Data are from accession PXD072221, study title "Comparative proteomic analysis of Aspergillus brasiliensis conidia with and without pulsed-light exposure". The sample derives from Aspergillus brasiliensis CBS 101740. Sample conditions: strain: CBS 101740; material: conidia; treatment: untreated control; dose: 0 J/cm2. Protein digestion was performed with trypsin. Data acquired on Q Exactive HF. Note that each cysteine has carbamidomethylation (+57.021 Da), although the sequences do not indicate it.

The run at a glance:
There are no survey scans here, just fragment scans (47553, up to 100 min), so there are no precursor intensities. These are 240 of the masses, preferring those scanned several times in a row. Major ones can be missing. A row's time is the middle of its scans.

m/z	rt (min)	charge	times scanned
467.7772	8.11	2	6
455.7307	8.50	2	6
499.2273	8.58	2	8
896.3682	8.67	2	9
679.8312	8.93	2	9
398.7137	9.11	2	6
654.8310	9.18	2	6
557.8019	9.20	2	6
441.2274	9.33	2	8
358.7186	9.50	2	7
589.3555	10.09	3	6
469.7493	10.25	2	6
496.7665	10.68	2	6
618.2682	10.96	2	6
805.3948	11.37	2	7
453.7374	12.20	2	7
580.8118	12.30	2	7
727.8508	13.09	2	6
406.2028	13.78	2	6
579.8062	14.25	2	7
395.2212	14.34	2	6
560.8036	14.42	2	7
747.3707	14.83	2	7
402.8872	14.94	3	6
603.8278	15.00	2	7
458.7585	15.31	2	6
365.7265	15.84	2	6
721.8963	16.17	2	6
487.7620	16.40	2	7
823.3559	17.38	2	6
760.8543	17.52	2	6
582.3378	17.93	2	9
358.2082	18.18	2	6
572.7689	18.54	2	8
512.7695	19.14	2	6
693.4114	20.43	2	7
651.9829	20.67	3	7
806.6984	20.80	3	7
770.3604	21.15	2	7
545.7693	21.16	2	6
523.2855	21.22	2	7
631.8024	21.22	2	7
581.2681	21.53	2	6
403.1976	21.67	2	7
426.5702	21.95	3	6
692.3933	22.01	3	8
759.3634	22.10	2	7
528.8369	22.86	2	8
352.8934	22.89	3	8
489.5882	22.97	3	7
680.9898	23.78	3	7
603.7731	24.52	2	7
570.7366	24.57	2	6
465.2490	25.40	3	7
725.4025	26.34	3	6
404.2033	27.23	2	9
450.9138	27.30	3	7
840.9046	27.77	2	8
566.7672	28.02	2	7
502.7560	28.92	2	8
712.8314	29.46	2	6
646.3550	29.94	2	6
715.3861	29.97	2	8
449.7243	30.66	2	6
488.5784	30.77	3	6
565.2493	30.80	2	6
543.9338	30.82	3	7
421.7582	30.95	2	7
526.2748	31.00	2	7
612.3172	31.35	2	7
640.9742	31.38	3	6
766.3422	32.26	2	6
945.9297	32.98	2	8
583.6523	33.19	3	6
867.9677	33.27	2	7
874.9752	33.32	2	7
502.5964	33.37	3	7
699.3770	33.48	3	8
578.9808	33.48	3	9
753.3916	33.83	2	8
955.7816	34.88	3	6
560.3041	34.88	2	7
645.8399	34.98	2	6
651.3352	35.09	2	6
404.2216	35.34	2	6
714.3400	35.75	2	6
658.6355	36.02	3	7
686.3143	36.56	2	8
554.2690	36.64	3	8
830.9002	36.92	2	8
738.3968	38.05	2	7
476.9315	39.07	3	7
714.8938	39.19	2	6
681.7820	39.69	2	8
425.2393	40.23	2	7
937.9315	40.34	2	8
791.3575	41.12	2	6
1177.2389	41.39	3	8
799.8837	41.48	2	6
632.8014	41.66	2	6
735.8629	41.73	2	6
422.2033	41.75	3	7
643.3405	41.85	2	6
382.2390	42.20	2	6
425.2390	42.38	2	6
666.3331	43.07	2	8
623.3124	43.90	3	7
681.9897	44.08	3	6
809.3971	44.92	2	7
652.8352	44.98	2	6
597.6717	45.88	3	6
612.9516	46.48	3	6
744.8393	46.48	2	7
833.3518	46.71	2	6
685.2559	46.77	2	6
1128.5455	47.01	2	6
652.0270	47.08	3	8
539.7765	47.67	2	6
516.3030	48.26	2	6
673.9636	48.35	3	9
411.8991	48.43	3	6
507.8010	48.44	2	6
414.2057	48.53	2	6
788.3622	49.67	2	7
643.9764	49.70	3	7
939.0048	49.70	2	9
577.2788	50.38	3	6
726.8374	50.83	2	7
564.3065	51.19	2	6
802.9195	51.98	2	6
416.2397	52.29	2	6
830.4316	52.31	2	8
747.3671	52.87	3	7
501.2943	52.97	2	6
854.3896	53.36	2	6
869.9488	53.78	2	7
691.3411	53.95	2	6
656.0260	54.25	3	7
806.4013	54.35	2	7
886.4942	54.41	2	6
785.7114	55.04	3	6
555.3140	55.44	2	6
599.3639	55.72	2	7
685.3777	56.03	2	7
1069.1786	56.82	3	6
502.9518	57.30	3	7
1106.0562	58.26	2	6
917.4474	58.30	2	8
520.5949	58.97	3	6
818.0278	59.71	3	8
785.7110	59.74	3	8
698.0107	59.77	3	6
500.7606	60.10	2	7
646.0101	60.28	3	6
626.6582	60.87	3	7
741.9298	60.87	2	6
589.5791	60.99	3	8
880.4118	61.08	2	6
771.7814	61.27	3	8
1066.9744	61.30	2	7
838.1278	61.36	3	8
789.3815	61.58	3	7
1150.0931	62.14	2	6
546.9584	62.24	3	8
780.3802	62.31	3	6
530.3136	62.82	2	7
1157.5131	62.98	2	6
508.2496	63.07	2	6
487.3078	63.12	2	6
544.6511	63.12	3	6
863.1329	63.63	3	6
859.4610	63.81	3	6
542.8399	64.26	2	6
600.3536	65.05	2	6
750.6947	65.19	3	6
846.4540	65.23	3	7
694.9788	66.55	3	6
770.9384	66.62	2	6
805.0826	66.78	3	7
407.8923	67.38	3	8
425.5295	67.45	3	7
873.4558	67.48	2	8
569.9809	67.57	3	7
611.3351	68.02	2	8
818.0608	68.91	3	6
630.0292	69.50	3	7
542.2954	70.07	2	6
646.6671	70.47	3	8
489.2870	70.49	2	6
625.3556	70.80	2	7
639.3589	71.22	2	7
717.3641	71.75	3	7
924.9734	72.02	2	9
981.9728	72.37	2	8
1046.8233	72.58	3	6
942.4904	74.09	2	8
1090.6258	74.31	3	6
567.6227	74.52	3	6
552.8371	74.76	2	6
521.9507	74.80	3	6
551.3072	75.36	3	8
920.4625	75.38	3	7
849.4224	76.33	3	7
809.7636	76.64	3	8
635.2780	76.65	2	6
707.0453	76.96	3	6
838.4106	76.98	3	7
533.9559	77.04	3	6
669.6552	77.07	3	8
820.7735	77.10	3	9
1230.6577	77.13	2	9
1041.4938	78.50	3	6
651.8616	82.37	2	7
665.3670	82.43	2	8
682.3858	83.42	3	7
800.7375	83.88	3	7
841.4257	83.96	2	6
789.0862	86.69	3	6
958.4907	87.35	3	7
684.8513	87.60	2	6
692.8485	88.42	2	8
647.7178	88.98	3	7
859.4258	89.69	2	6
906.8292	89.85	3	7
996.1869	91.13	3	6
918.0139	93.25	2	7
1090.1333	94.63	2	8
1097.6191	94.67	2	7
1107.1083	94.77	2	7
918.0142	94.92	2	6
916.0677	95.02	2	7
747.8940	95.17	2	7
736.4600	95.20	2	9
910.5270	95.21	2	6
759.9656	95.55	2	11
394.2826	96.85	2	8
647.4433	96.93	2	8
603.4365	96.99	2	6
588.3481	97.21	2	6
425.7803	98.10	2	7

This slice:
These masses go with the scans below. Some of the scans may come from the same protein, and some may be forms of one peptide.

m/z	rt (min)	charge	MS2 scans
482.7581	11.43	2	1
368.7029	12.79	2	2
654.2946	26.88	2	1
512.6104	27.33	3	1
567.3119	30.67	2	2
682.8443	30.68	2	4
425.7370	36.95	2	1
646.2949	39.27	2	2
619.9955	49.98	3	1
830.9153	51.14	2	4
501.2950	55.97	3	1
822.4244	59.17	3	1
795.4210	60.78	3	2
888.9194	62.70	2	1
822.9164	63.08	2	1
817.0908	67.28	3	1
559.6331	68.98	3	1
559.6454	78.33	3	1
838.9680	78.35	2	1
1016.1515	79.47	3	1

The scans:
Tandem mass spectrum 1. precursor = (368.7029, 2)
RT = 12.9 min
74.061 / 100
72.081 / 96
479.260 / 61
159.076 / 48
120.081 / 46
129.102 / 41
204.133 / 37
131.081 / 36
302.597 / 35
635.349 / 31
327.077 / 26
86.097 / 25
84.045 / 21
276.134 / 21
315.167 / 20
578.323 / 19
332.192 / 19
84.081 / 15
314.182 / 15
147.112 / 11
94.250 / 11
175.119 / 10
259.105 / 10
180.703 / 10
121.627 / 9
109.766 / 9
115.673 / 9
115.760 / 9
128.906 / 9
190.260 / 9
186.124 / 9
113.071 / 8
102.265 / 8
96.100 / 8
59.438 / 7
Proposed peptide: TGVFQGK (99%)
Protein: Uncharacterized protein (ASPBRDRAFT_52813, A0A1L9UTF4)
What each peak is: Imm-V = 72.081; a1 = 74.061; Imm-Q-NH3 = 84.045; Imm-K-NH3 = 84.081; Imm-F = 120.081; y1-H2O = 129.102; a2 = 131.081; y1 = 147.112; b2 = 159.076; y2-H2O = 186.124; y2 = 204.133; int(FQ) = 276.134; y3-H2O = 314.182; y3-NH3 = 315.167; y3 = 332.192; y4 = 479.260; y5 = 578.323; y6 = 635.349

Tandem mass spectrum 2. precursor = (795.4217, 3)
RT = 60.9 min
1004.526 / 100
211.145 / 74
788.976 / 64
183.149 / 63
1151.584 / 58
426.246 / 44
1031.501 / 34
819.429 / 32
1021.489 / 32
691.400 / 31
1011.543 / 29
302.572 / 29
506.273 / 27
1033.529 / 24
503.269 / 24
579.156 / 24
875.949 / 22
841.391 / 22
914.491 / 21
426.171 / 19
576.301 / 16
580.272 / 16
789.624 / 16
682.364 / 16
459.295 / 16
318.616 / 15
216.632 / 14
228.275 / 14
Proposed peptide: IPIYFSQGDLVFPTDHKGPPR (90%)
Protein: Uncharacterized protein (ASPBRDRAFT_52813, A0A1L9UTF4)
What each peak is: a2 = 183.149; b2 = 211.145; y4 = 426.246; y10²⁺ = 576.301; y6 = 691.400; y16²⁺ = 875.949; y9 = 1004.526; b9 = 1021.489; y10 = 1151.584

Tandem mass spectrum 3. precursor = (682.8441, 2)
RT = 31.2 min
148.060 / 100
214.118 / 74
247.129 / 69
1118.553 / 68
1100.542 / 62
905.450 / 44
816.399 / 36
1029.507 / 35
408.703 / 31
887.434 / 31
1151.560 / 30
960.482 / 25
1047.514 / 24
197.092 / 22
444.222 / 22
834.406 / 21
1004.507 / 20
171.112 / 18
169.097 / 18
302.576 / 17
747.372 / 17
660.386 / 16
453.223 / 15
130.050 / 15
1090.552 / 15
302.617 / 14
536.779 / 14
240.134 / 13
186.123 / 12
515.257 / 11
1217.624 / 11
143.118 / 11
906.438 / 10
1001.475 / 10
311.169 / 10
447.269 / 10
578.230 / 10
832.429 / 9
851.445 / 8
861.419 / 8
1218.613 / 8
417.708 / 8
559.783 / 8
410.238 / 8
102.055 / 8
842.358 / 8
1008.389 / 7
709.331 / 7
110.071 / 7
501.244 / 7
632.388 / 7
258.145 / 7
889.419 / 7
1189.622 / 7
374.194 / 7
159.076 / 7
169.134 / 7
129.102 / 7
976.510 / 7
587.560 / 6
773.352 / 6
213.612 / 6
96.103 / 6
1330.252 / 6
Proposed peptide: VNPVLHGDGASAVE (99%)
Protein: Uncharacterized protein (ASPBRDRAFT_52813, A0A1L9UTF4)
What each peak is: Imm-E = 102.055; Imm-H = 110.071; y1-H2O = 130.050; int(AV-CO) = 143.118; y1 = 148.060; int(AS) = 159.076; int(AV) = 171.112; a2 = 186.123; b2-NH3 = 197.092; b2 = 214.118; int(SAV-H2O) = 240.134; y2 = 247.129; int(SAV) = 258.145; b3 = 311.169; b4 = 410.238; int(PVLH) = 447.269; b11-H2O²⁺ = 515.257; b12²⁺ = 559.783; a6 = 632.388; b6 = 660.386; b8 = 832.429; y9 = 842.358; b10 = 960.482; b11-H2O = 1029.507; b11 = 1047.514; b12-H2O = 1100.542; b12 = 1118.553; y12 = 1151.560; a13 = 1189.622; b13 = 1217.624

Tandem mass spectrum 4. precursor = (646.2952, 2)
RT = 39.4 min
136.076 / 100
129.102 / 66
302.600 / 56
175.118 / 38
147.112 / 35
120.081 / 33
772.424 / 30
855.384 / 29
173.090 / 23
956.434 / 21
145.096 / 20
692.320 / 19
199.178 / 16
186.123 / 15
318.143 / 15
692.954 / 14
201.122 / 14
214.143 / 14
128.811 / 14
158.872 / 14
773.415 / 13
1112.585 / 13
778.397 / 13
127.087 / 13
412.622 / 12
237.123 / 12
Proposed peptide: ATYTYADEVMK (99%)
Protein: Uncharacterized protein (ASPBRDRAFT_52813, A0A1L9UTF4)
What each peak is: y1-H2O = 129.102; Imm-Y = 136.076; a2 = 145.096; y1 = 147.112; b2 = 173.090; b3-H2O = 318.143; y6 = 692.320; y7 = 855.384; y8 = 956.434

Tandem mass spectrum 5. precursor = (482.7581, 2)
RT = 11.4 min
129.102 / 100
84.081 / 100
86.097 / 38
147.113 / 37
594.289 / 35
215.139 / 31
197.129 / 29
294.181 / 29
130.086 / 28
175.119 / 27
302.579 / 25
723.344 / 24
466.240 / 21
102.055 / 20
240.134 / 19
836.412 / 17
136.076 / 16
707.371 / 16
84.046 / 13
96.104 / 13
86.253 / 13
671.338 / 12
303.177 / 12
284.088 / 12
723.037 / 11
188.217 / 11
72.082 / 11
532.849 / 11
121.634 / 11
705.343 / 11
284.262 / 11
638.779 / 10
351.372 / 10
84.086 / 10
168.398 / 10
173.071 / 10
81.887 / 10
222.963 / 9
Proposed peptide: KELGQDFK (99%)
Protein: Uncharacterized protein (ASPBRDRAFT_52813, A0A1L9UTF4)
What each peak is: Imm-E-H2O = 84.046; Imm-K-NH3 = 84.081; Imm-L/I = 86.097; Imm-E = 102.055; y1-H2O = 129.102; y1-NH3 = 130.086; y1 = 147.113; b2-H2O = 240.134; y2 = 294.181; y5 = 594.289; b6 = 671.338; y6 = 707.371; y7 = 836.412

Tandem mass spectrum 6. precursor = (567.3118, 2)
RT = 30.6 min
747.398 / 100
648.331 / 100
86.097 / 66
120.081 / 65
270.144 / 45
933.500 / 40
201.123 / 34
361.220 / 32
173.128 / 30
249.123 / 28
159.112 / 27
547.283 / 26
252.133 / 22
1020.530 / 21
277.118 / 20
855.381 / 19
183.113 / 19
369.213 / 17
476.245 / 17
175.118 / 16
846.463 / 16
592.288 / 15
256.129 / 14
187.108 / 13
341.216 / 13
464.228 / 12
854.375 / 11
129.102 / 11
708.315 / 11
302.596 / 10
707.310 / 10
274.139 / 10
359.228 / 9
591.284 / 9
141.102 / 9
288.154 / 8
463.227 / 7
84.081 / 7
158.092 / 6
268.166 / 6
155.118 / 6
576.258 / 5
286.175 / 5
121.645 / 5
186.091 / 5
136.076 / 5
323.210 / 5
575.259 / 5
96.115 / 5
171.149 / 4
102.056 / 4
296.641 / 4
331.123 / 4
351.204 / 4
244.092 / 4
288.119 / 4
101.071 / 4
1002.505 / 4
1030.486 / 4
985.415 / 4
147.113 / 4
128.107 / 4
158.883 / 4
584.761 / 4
Proposed peptide: LSSVVTADVSR (99%)
Protein: Uncharacterized protein (ASPBRDRAFT_52813, A0A1L9UTF4)
What each peak is: Imm-L/I = 86.097; y1-NH3 = 158.092; int(SV-CO) = 159.112; a2 = 173.128; y1 = 175.118; b2-H2O = 183.113; int(SV) = 187.108; b2 = 201.123; int(SSV-H2O) = 256.129; int(SVV-H2O) = 268.166; b3-H2O = 270.144; int(SSV) = 274.139; int(SVV) = 286.175; int(TAD) = 288.119; b3 = 288.154; y3 = 361.220; b4-H2O = 369.213; y4 = 476.245; y5 = 547.283; y6 = 648.331; y7 = 747.398; y8 = 846.463; y9 = 933.500; y10 = 1020.530

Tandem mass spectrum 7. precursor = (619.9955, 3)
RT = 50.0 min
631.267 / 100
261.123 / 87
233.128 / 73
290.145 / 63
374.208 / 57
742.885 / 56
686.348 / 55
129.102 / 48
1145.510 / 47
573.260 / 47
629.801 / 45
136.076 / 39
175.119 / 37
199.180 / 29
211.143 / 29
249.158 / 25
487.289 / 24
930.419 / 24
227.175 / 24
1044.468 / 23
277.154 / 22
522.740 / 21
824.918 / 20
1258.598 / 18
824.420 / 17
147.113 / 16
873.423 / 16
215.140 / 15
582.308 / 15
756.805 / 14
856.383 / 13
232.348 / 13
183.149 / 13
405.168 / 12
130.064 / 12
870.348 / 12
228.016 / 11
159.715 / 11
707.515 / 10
Proposed peptide: IPYILLTNGGGKPEDDR (99%)
Protein: Uncharacterized protein (ASPBRDRAFT_52813, A0A1L9UTF4)
What each peak is: Imm-Y = 136.076; y1 = 175.119; a2 = 183.149; int(IL-CO) = 199.180; b2 = 211.143; int(LT) = 215.140; int(IL) = 227.175; int(PY-CO) = 233.128; int(YI-CO) = 249.158; int(PY) = 261.123; int(YI) = 277.154; y2 = 290.145; b3 = 374.208; y3 = 405.168; b4 = 487.289; y10²⁺ = 522.740; y11²⁺ = 573.260; y12²⁺ = 629.801; y5 = 631.267; y13²⁺ = 686.348; y14²⁺ = 742.885; y15²⁺ = 824.420; y15²⁺ iso1 = 824.918; y8-NH3 = 856.383; y9 = 930.419; y10 = 1044.468; y11 = 1145.510; y12 = 1258.598

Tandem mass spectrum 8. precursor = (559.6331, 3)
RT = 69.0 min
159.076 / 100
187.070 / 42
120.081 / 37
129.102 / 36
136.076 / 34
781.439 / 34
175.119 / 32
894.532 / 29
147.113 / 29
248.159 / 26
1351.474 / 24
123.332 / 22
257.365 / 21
Proposed peptide: DATSSLAHLATFTITK (90%)
Protein: N-acetyltransferase domain-containing protein (ASPBRDRAFT_130155, A0A1L9UEC6)
What each peak is: Imm-F = 120.081; y1-H2O = 129.102; y1 = 147.113; a2 = 159.076; b2 = 187.070; y2 = 248.159; y7 = 781.439; y8 = 894.532

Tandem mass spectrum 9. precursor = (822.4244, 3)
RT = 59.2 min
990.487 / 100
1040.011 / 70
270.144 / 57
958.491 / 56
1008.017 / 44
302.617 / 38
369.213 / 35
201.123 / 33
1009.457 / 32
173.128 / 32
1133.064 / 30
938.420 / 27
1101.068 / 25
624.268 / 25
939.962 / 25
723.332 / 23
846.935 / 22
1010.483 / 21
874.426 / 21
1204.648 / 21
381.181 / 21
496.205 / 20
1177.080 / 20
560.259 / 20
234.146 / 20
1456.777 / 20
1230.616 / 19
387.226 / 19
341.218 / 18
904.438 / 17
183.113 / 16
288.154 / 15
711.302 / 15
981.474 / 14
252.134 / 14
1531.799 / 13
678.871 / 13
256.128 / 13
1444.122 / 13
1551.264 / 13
Proposed peptide: LSSVVTADVSRDILASQVQDM[+15.9949]SK (99%)
Protein: Uncharacterized protein (ASPBRDRAFT_52813, A0A1L9UTF4)
What each peak is: a2 = 173.128; b2-H2O = 183.113; b2 = 201.123; y2 = 234.146; b3-H2O = 270.144; b3 = 288.154; b4-H2O = 369.213; y3 = 381.181; b4 = 387.226; y4 = 496.205; y5 = 624.268; y6 = 723.332; y15²⁺ = 846.935; y8-CH4SO = 874.426; y16²⁺ = 904.438; y8 = 938.420; y17²⁺ = 939.962; y18-CH4SO²⁺ = 958.491; y18-H2O²⁺ = 981.474; y18²⁺ = 990.487; y19-CH4SO²⁺ = 1008.017; y9 = 1009.457; y19²⁺ = 1040.011; y21-CH4SO²⁺ = 1101.068; y21²⁺ = 1133.064; b12 = 1230.616; b14 = 1456.777

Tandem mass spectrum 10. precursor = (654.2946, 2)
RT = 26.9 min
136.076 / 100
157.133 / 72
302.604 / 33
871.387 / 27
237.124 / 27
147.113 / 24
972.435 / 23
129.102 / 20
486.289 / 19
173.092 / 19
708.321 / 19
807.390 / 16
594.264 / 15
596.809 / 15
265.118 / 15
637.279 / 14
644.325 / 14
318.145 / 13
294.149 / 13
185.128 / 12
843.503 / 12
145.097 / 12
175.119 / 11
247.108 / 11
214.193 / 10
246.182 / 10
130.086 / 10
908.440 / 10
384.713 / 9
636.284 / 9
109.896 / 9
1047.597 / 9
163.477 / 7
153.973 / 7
Against scan 4, the neutral mass is about 16.00 Da heavier. Recurring here: that scan's b2 and y1. Shifted by that mass: that scan's y6 to 708.321, y7 to 871.387, y8 to 972.435.
Proposed peptide: ATYTYADEVM[+15.9949]K (99%)
Protein: Uncharacterized protein (ASPBRDRAFT_52813, A0A1L9UTF4)
What each peak is: y1-H2O = 129.102; y1-NH3 = 130.086; Imm-Y = 136.076; a2 = 145.097; y1 = 147.113; b2 = 173.092; int(TY-CO) = 237.124; int(TY-H2O) = 247.108; int(TY) = 265.118; y2 = 294.149; b3-H2O = 318.145; y5 = 637.279; y6-CH4SO = 644.325; y6 = 708.321; y7-CH4SO = 807.390; y7 = 871.387; y8-CH4SO = 908.440; y8 = 972.435

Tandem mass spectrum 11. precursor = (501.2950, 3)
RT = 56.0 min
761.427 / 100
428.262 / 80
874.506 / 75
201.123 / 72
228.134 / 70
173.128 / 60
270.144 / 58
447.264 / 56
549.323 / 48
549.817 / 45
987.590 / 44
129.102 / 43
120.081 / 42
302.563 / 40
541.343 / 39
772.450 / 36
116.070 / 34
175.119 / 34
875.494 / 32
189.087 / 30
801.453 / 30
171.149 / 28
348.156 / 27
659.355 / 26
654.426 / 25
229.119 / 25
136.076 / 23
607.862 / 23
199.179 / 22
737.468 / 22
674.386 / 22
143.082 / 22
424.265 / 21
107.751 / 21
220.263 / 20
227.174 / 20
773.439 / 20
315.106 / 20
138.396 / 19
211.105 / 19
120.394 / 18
Proposed peptide: STVVQLLSNIGSKR (99%)
Protein: N-acetyltransferase domain-containing protein (ASPBRDRAFT_130155, A0A1L9UEC6)
What each peak is: y1 = 175.119; b2 = 189.087; b3-H2O = 270.144; y4 = 447.264; y10-H2O²⁺ = 549.323; y10-NH3²⁺ = 549.817; y11²⁺ = 607.862; y6 = 674.386; y7 = 761.427; y8 = 874.506; y9 = 987.590
Probably co-isolated: SIM[+15.9949]LLPVGR/2 at m/z 501.29, with b2 = 201.123; b3 = 348.156; y4 = 428.262; y5 = 541.343; y6 = 654.426

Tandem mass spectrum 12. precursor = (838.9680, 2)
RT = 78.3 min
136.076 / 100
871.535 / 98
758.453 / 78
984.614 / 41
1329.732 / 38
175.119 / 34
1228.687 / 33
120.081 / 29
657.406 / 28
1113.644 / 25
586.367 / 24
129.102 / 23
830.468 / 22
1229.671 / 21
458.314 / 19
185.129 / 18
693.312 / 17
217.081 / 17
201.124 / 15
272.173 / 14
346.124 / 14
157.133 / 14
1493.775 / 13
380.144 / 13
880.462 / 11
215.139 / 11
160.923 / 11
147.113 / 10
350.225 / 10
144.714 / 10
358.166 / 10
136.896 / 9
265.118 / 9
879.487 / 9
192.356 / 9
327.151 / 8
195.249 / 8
Proposed peptide: LAYTDEILTAQGLIR (99%)
Protein: Nuclear segregation protein Bfr1 (ASPBRDRAFT_27411, A0A1L9US09)
What each peak is: Imm-Y = 136.076; a2 = 157.133; y1 = 175.119; b2 = 185.129; int(LT) = 215.139; int(TD) = 217.081; int(YT) = 265.118; int(TDE) = 346.124; int(YTD) = 380.144; y4 = 458.314; y5 = 586.367; y6 = 657.406; b6 = 693.312; y7 = 758.453; y8 = 871.535; y9 = 984.614; y10 = 1113.644; y11 = 1228.687; y12 = 1329.732

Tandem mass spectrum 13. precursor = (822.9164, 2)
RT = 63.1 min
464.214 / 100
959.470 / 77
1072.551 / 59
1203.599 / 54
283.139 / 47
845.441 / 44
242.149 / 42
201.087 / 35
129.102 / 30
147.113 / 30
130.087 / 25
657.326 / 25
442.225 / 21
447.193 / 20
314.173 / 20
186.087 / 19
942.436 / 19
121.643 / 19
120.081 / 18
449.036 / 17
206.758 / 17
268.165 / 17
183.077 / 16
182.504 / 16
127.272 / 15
Proposed peptide: EALQMLNGDNELGIK (99%)
Protein: Uncharacterized protein (ASPBRDRAFT_52813, A0A1L9UTF4)
What each peak is: y1-H2O = 129.102; y1-NH3 = 130.087; y1 = 147.113; b2-H2O = 183.077; b2 = 201.087; int(LQ) = 242.149; b3 = 314.173; b4 = 442.225; y12-H2O²⁺ = 657.326; y8 = 845.441; y9-NH3 = 942.436; y9 = 959.470; y10 = 1072.551; y11 = 1203.599

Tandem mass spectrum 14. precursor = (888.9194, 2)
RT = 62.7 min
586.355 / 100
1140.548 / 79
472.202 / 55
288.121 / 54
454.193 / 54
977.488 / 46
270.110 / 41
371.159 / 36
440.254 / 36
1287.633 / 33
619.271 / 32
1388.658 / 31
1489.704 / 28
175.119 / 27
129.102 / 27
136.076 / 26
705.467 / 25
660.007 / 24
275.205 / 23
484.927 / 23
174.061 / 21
Proposed peptide: [+42.0106]-SSATTFYDFEPVDKK (99%)
Protein: Glutathione peroxidase (ASPBRDRAFT_116951, A0A1L9UWB8)
What each peak is: y1-H2O = 129.102; Imm-Y = 136.076; b3-H2O = 270.110; y2 = 275.205; b3 = 288.121; b4-H2O = 371.159; b5-H2O = 472.202; y5 = 586.355; b6-H2O = 619.271; y8 = 977.488; y9 = 1140.548; y10 = 1287.633; y11 = 1388.658; y12 = 1489.704

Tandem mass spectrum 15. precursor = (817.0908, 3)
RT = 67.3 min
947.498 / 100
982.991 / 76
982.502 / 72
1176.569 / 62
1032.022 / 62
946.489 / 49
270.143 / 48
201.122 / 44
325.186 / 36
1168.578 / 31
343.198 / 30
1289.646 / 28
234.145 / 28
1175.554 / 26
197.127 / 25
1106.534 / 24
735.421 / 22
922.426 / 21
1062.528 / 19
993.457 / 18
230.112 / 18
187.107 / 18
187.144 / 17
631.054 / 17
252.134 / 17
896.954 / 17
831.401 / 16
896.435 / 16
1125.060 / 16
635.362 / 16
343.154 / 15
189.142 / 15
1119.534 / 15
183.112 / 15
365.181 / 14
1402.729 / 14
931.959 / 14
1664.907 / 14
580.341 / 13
Against scan 9, this peptide measures about 16.00 Da lighter. Shared peaks include scan 9's b2 and y2. Shifted by that mass, divided by the ion's charge: scan 9's y3 to 365.181, y8 to 922.426, y9 to 993.457, y16²⁺ to 896.435, y17²⁺ to 931.959.
Proposed peptide: LSSVVTADVSRDILASQVQDMSK (99%)
Protein: Uncharacterized protein (ASPBRDRAFT_52813, A0A1L9UTF4)
What each peak is: b2-H2O = 183.112; b2 = 201.122; y2 = 234.145; b3-H2O = 270.143; y3 = 365.181; y16²⁺ = 896.435; y8 = 922.426; y17²⁺ = 931.959; y18²⁺ = 982.502; y9 = 993.457; y19²⁺ = 1032.022; y10 = 1106.534; y21²⁺ = 1125.060; y22²⁺ = 1168.578

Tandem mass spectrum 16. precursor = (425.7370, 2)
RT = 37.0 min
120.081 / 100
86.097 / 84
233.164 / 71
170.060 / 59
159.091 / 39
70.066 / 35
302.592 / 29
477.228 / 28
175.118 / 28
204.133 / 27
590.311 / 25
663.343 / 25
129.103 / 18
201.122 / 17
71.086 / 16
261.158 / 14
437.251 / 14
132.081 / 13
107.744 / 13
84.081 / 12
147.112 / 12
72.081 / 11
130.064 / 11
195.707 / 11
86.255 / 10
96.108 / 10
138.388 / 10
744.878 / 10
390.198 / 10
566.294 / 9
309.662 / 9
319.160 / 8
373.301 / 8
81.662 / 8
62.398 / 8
Proposed peptide: FLISADGK (99%)
Protein: Glutathione peroxidase (ASPBRDRAFT_116951, A0A1L9UWB8)
What each peak is: Imm-K-NH3 = 84.081; Imm-L/I = 86.097; Imm-F = 120.081; y1-H2O = 129.103; y1 = 147.112; int(IS) = 201.122; y2 = 204.133; a2 = 233.164; b2 = 261.158; y3 = 319.160; y4 = 390.198; y5 = 477.228; y6 = 590.311

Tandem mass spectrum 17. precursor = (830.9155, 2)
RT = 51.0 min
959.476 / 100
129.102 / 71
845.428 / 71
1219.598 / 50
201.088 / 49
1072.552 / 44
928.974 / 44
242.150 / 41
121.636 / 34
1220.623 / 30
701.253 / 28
Against scan 13, the neutral mass is about 16.00 Da heavier. The peaks in common include scan 13's b2, y8, y9 and y10. Moved by the same mass: scan 13's y11 to 1219.598.
Proposed peptide: EALQM[+15.9949]LNGDNELGIK (90%)
Protein: Uncharacterized protein (ASPBRDRAFT_52813, A0A1L9UTF4)
What each peak is: y1-H2O = 129.102; b2 = 201.088; int(LQ) = 242.150; y8 = 845.428; y9 = 959.476; y10 = 1072.552; y11 = 1219.598

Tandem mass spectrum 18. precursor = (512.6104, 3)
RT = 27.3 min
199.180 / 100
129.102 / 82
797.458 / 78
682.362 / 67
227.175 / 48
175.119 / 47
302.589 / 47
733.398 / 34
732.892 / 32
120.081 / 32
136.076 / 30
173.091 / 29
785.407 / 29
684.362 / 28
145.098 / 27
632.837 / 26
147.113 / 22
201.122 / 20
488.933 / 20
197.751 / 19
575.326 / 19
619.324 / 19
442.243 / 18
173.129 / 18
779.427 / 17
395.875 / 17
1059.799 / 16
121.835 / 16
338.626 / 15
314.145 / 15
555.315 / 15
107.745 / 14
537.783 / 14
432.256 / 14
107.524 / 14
Proposed peptide: ATVDRYVEGLKER (99%)
Protein: N-acetyltransferase domain-containing protein (ASPBRDRAFT_130155, A0A1L9UEC6)
What each peak is: Imm-Y = 136.076; a2 = 145.098; b2 = 173.091; y1 = 175.119; y3 = 432.256; y12³⁺ = 488.933; y9²⁺ = 575.326; y10²⁺ = 632.837; y11²⁺ = 682.362; y12²⁺ = 732.892; y12²⁺ iso1 = 733.398

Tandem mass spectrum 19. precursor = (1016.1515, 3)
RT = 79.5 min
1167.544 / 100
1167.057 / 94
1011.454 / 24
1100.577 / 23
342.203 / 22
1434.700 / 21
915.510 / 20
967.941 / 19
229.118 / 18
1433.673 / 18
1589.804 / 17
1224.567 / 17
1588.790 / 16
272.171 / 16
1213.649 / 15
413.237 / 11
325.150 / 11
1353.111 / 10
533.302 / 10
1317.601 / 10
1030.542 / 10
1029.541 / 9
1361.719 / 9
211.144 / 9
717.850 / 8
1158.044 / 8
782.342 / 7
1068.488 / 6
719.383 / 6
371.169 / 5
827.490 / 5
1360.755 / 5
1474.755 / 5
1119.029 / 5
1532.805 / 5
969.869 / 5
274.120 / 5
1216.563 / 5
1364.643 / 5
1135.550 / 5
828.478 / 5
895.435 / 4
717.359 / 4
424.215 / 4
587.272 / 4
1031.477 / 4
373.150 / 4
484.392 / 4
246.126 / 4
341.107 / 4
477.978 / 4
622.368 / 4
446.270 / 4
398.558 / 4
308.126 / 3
Proposed peptide: DILAWDPTISPWGCFSEEDRAEAKPR (90%)
Protein: Uncharacterized protein (ASPBRDRAFT_52813, A0A1L9UTF4)
What each peak is: b2 = 229.118; y2 = 272.171; b3 = 342.203; int(SPW) = 371.169; int(AWD) = 373.150; b4 = 413.237; y12²⁺ = 717.850; y7 = 827.490; y16²⁺ = 967.941; y17²⁺ = 1011.454; y20-H2O²⁺ = 1158.044; y20²⁺ = 1167.057; y21²⁺ = 1224.567; y22²⁺ = 1317.601; y23²⁺ = 1353.111; y12 = 1434.700

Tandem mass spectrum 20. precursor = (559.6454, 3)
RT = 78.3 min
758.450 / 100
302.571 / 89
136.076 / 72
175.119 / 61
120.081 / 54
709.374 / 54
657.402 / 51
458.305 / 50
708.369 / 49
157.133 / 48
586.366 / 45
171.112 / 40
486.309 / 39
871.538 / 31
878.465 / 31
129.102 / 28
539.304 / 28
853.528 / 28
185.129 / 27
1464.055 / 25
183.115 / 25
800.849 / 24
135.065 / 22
The same neutral mass as scan 12, at another charge and at about the same time. The peaks in common include that scan's b2, y1, y4, y5, y6, y7 and y8.
Proposed peptide: LAYTDEILTAQGLIR (99%)
Protein: Nuclear segregation protein Bfr1 (ASPBRDRAFT_27411, A0A1L9US09)
What each peak is: Imm-Y = 136.076; a2 = 157.133; int(GL) = 171.112; y1 = 175.119; b2 = 185.129; y4 = 458.305; y5 = 586.366; y6 = 657.402; y7 = 758.450; y8-H2O = 853.528; y8 = 871.538

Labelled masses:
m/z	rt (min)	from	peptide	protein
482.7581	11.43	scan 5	KELGQDFK	Uncharacterized protein (A0A1L9UTF4)
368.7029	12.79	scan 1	TGVFQGK	Uncharacterized protein (A0A1L9UTF4)
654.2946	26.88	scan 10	ATYTYADEVM[+15.9949]K	Uncharacterized protein (A0A1L9UTF4)
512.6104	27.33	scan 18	ATVDRYVEGLKER	N-acetyltransferase domain-containing protein (A0A1L9UEC6)
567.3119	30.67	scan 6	LSSVVTADVSR	Uncharacterized protein (A0A1L9UTF4)
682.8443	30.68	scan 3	VNPVLHGDGASAVE	Uncharacterized protein (A0A1L9UTF4)
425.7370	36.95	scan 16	FLISADGK	Glutathione peroxidase (A0A1L9UWB8)
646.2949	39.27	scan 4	ATYTYADEVMK	Uncharacterized protein (A0A1L9UTF4)
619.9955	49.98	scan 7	IPYILLTNGGGKPEDDR	Uncharacterized protein (A0A1L9UTF4)
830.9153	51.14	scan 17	EALQM[+15.9949]LNGDNELGIK	Uncharacterized protein (A0A1L9UTF4)
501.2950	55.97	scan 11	STVVQLLSNIGSKR	N-acetyltransferase domain-containing protein (A0A1L9UEC6)
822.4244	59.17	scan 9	LSSVVTADVSRDILASQVQDM[+15.9949]SK	Uncharacterized protein (A0A1L9UTF4)
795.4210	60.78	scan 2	IPIYFSQGDLVFPTDHKGPPR	Uncharacterized protein (A0A1L9UTF4)
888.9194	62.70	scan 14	[+42.0106]-SSATTFYDFEPVDKK	Glutathione peroxidase (A0A1L9UWB8)
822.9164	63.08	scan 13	EALQMLNGDNELGIK	Uncharacterized protein (A0A1L9UTF4)
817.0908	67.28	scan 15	LSSVVTADVSRDILASQVQDMSK	Uncharacterized protein (A0A1L9UTF4)
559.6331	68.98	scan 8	DATSSLAHLATFTITK	N-acetyltransferase domain-containing protein (A0A1L9UEC6)
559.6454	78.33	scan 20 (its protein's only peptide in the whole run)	LAYTDEILTAQGLIR	Nuclear segregation protein Bfr1 (A0A1L9US09) (rests on one peptide)
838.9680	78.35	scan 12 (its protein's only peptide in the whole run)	LAYTDEILTAQGLIR	Nuclear segregation protein Bfr1 (A0A1L9US09) (rests on one peptide)
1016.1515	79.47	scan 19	DILAWDPTISPWGCFSEEDRAEAKPR	Uncharacterized protein (A0A1L9UTF4)

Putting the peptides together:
- Scans 1, 2, 3, 4, 5, 6, 7, 9, 10, 13, 15, 17 and 19: 10 peptides of Uncharacterized protein (ASPBRDRAFT_52813, A0A1L9UTF4). These scans cover residues 93-115, 146-177, 238-263, 312-332, 365-375, 417-423, 449-456 and 463-476 of its 476 residues.
- Scans 8, 11 and 18: 3 peptides of N-acetyltransferase domain-containing protein (ASPBRDRAFT_130155, A0A1L9UEC6). These scans cover residues 71-84, 386-398 and 420-435 of its 908 residues.
- Scans 14 and 16: 2 peptides of Glutathione peroxidase (ASPBRDRAFT_116951, A0A1L9UWB8). These scans cover residues 2-16 and 136-143 of its 193 residues.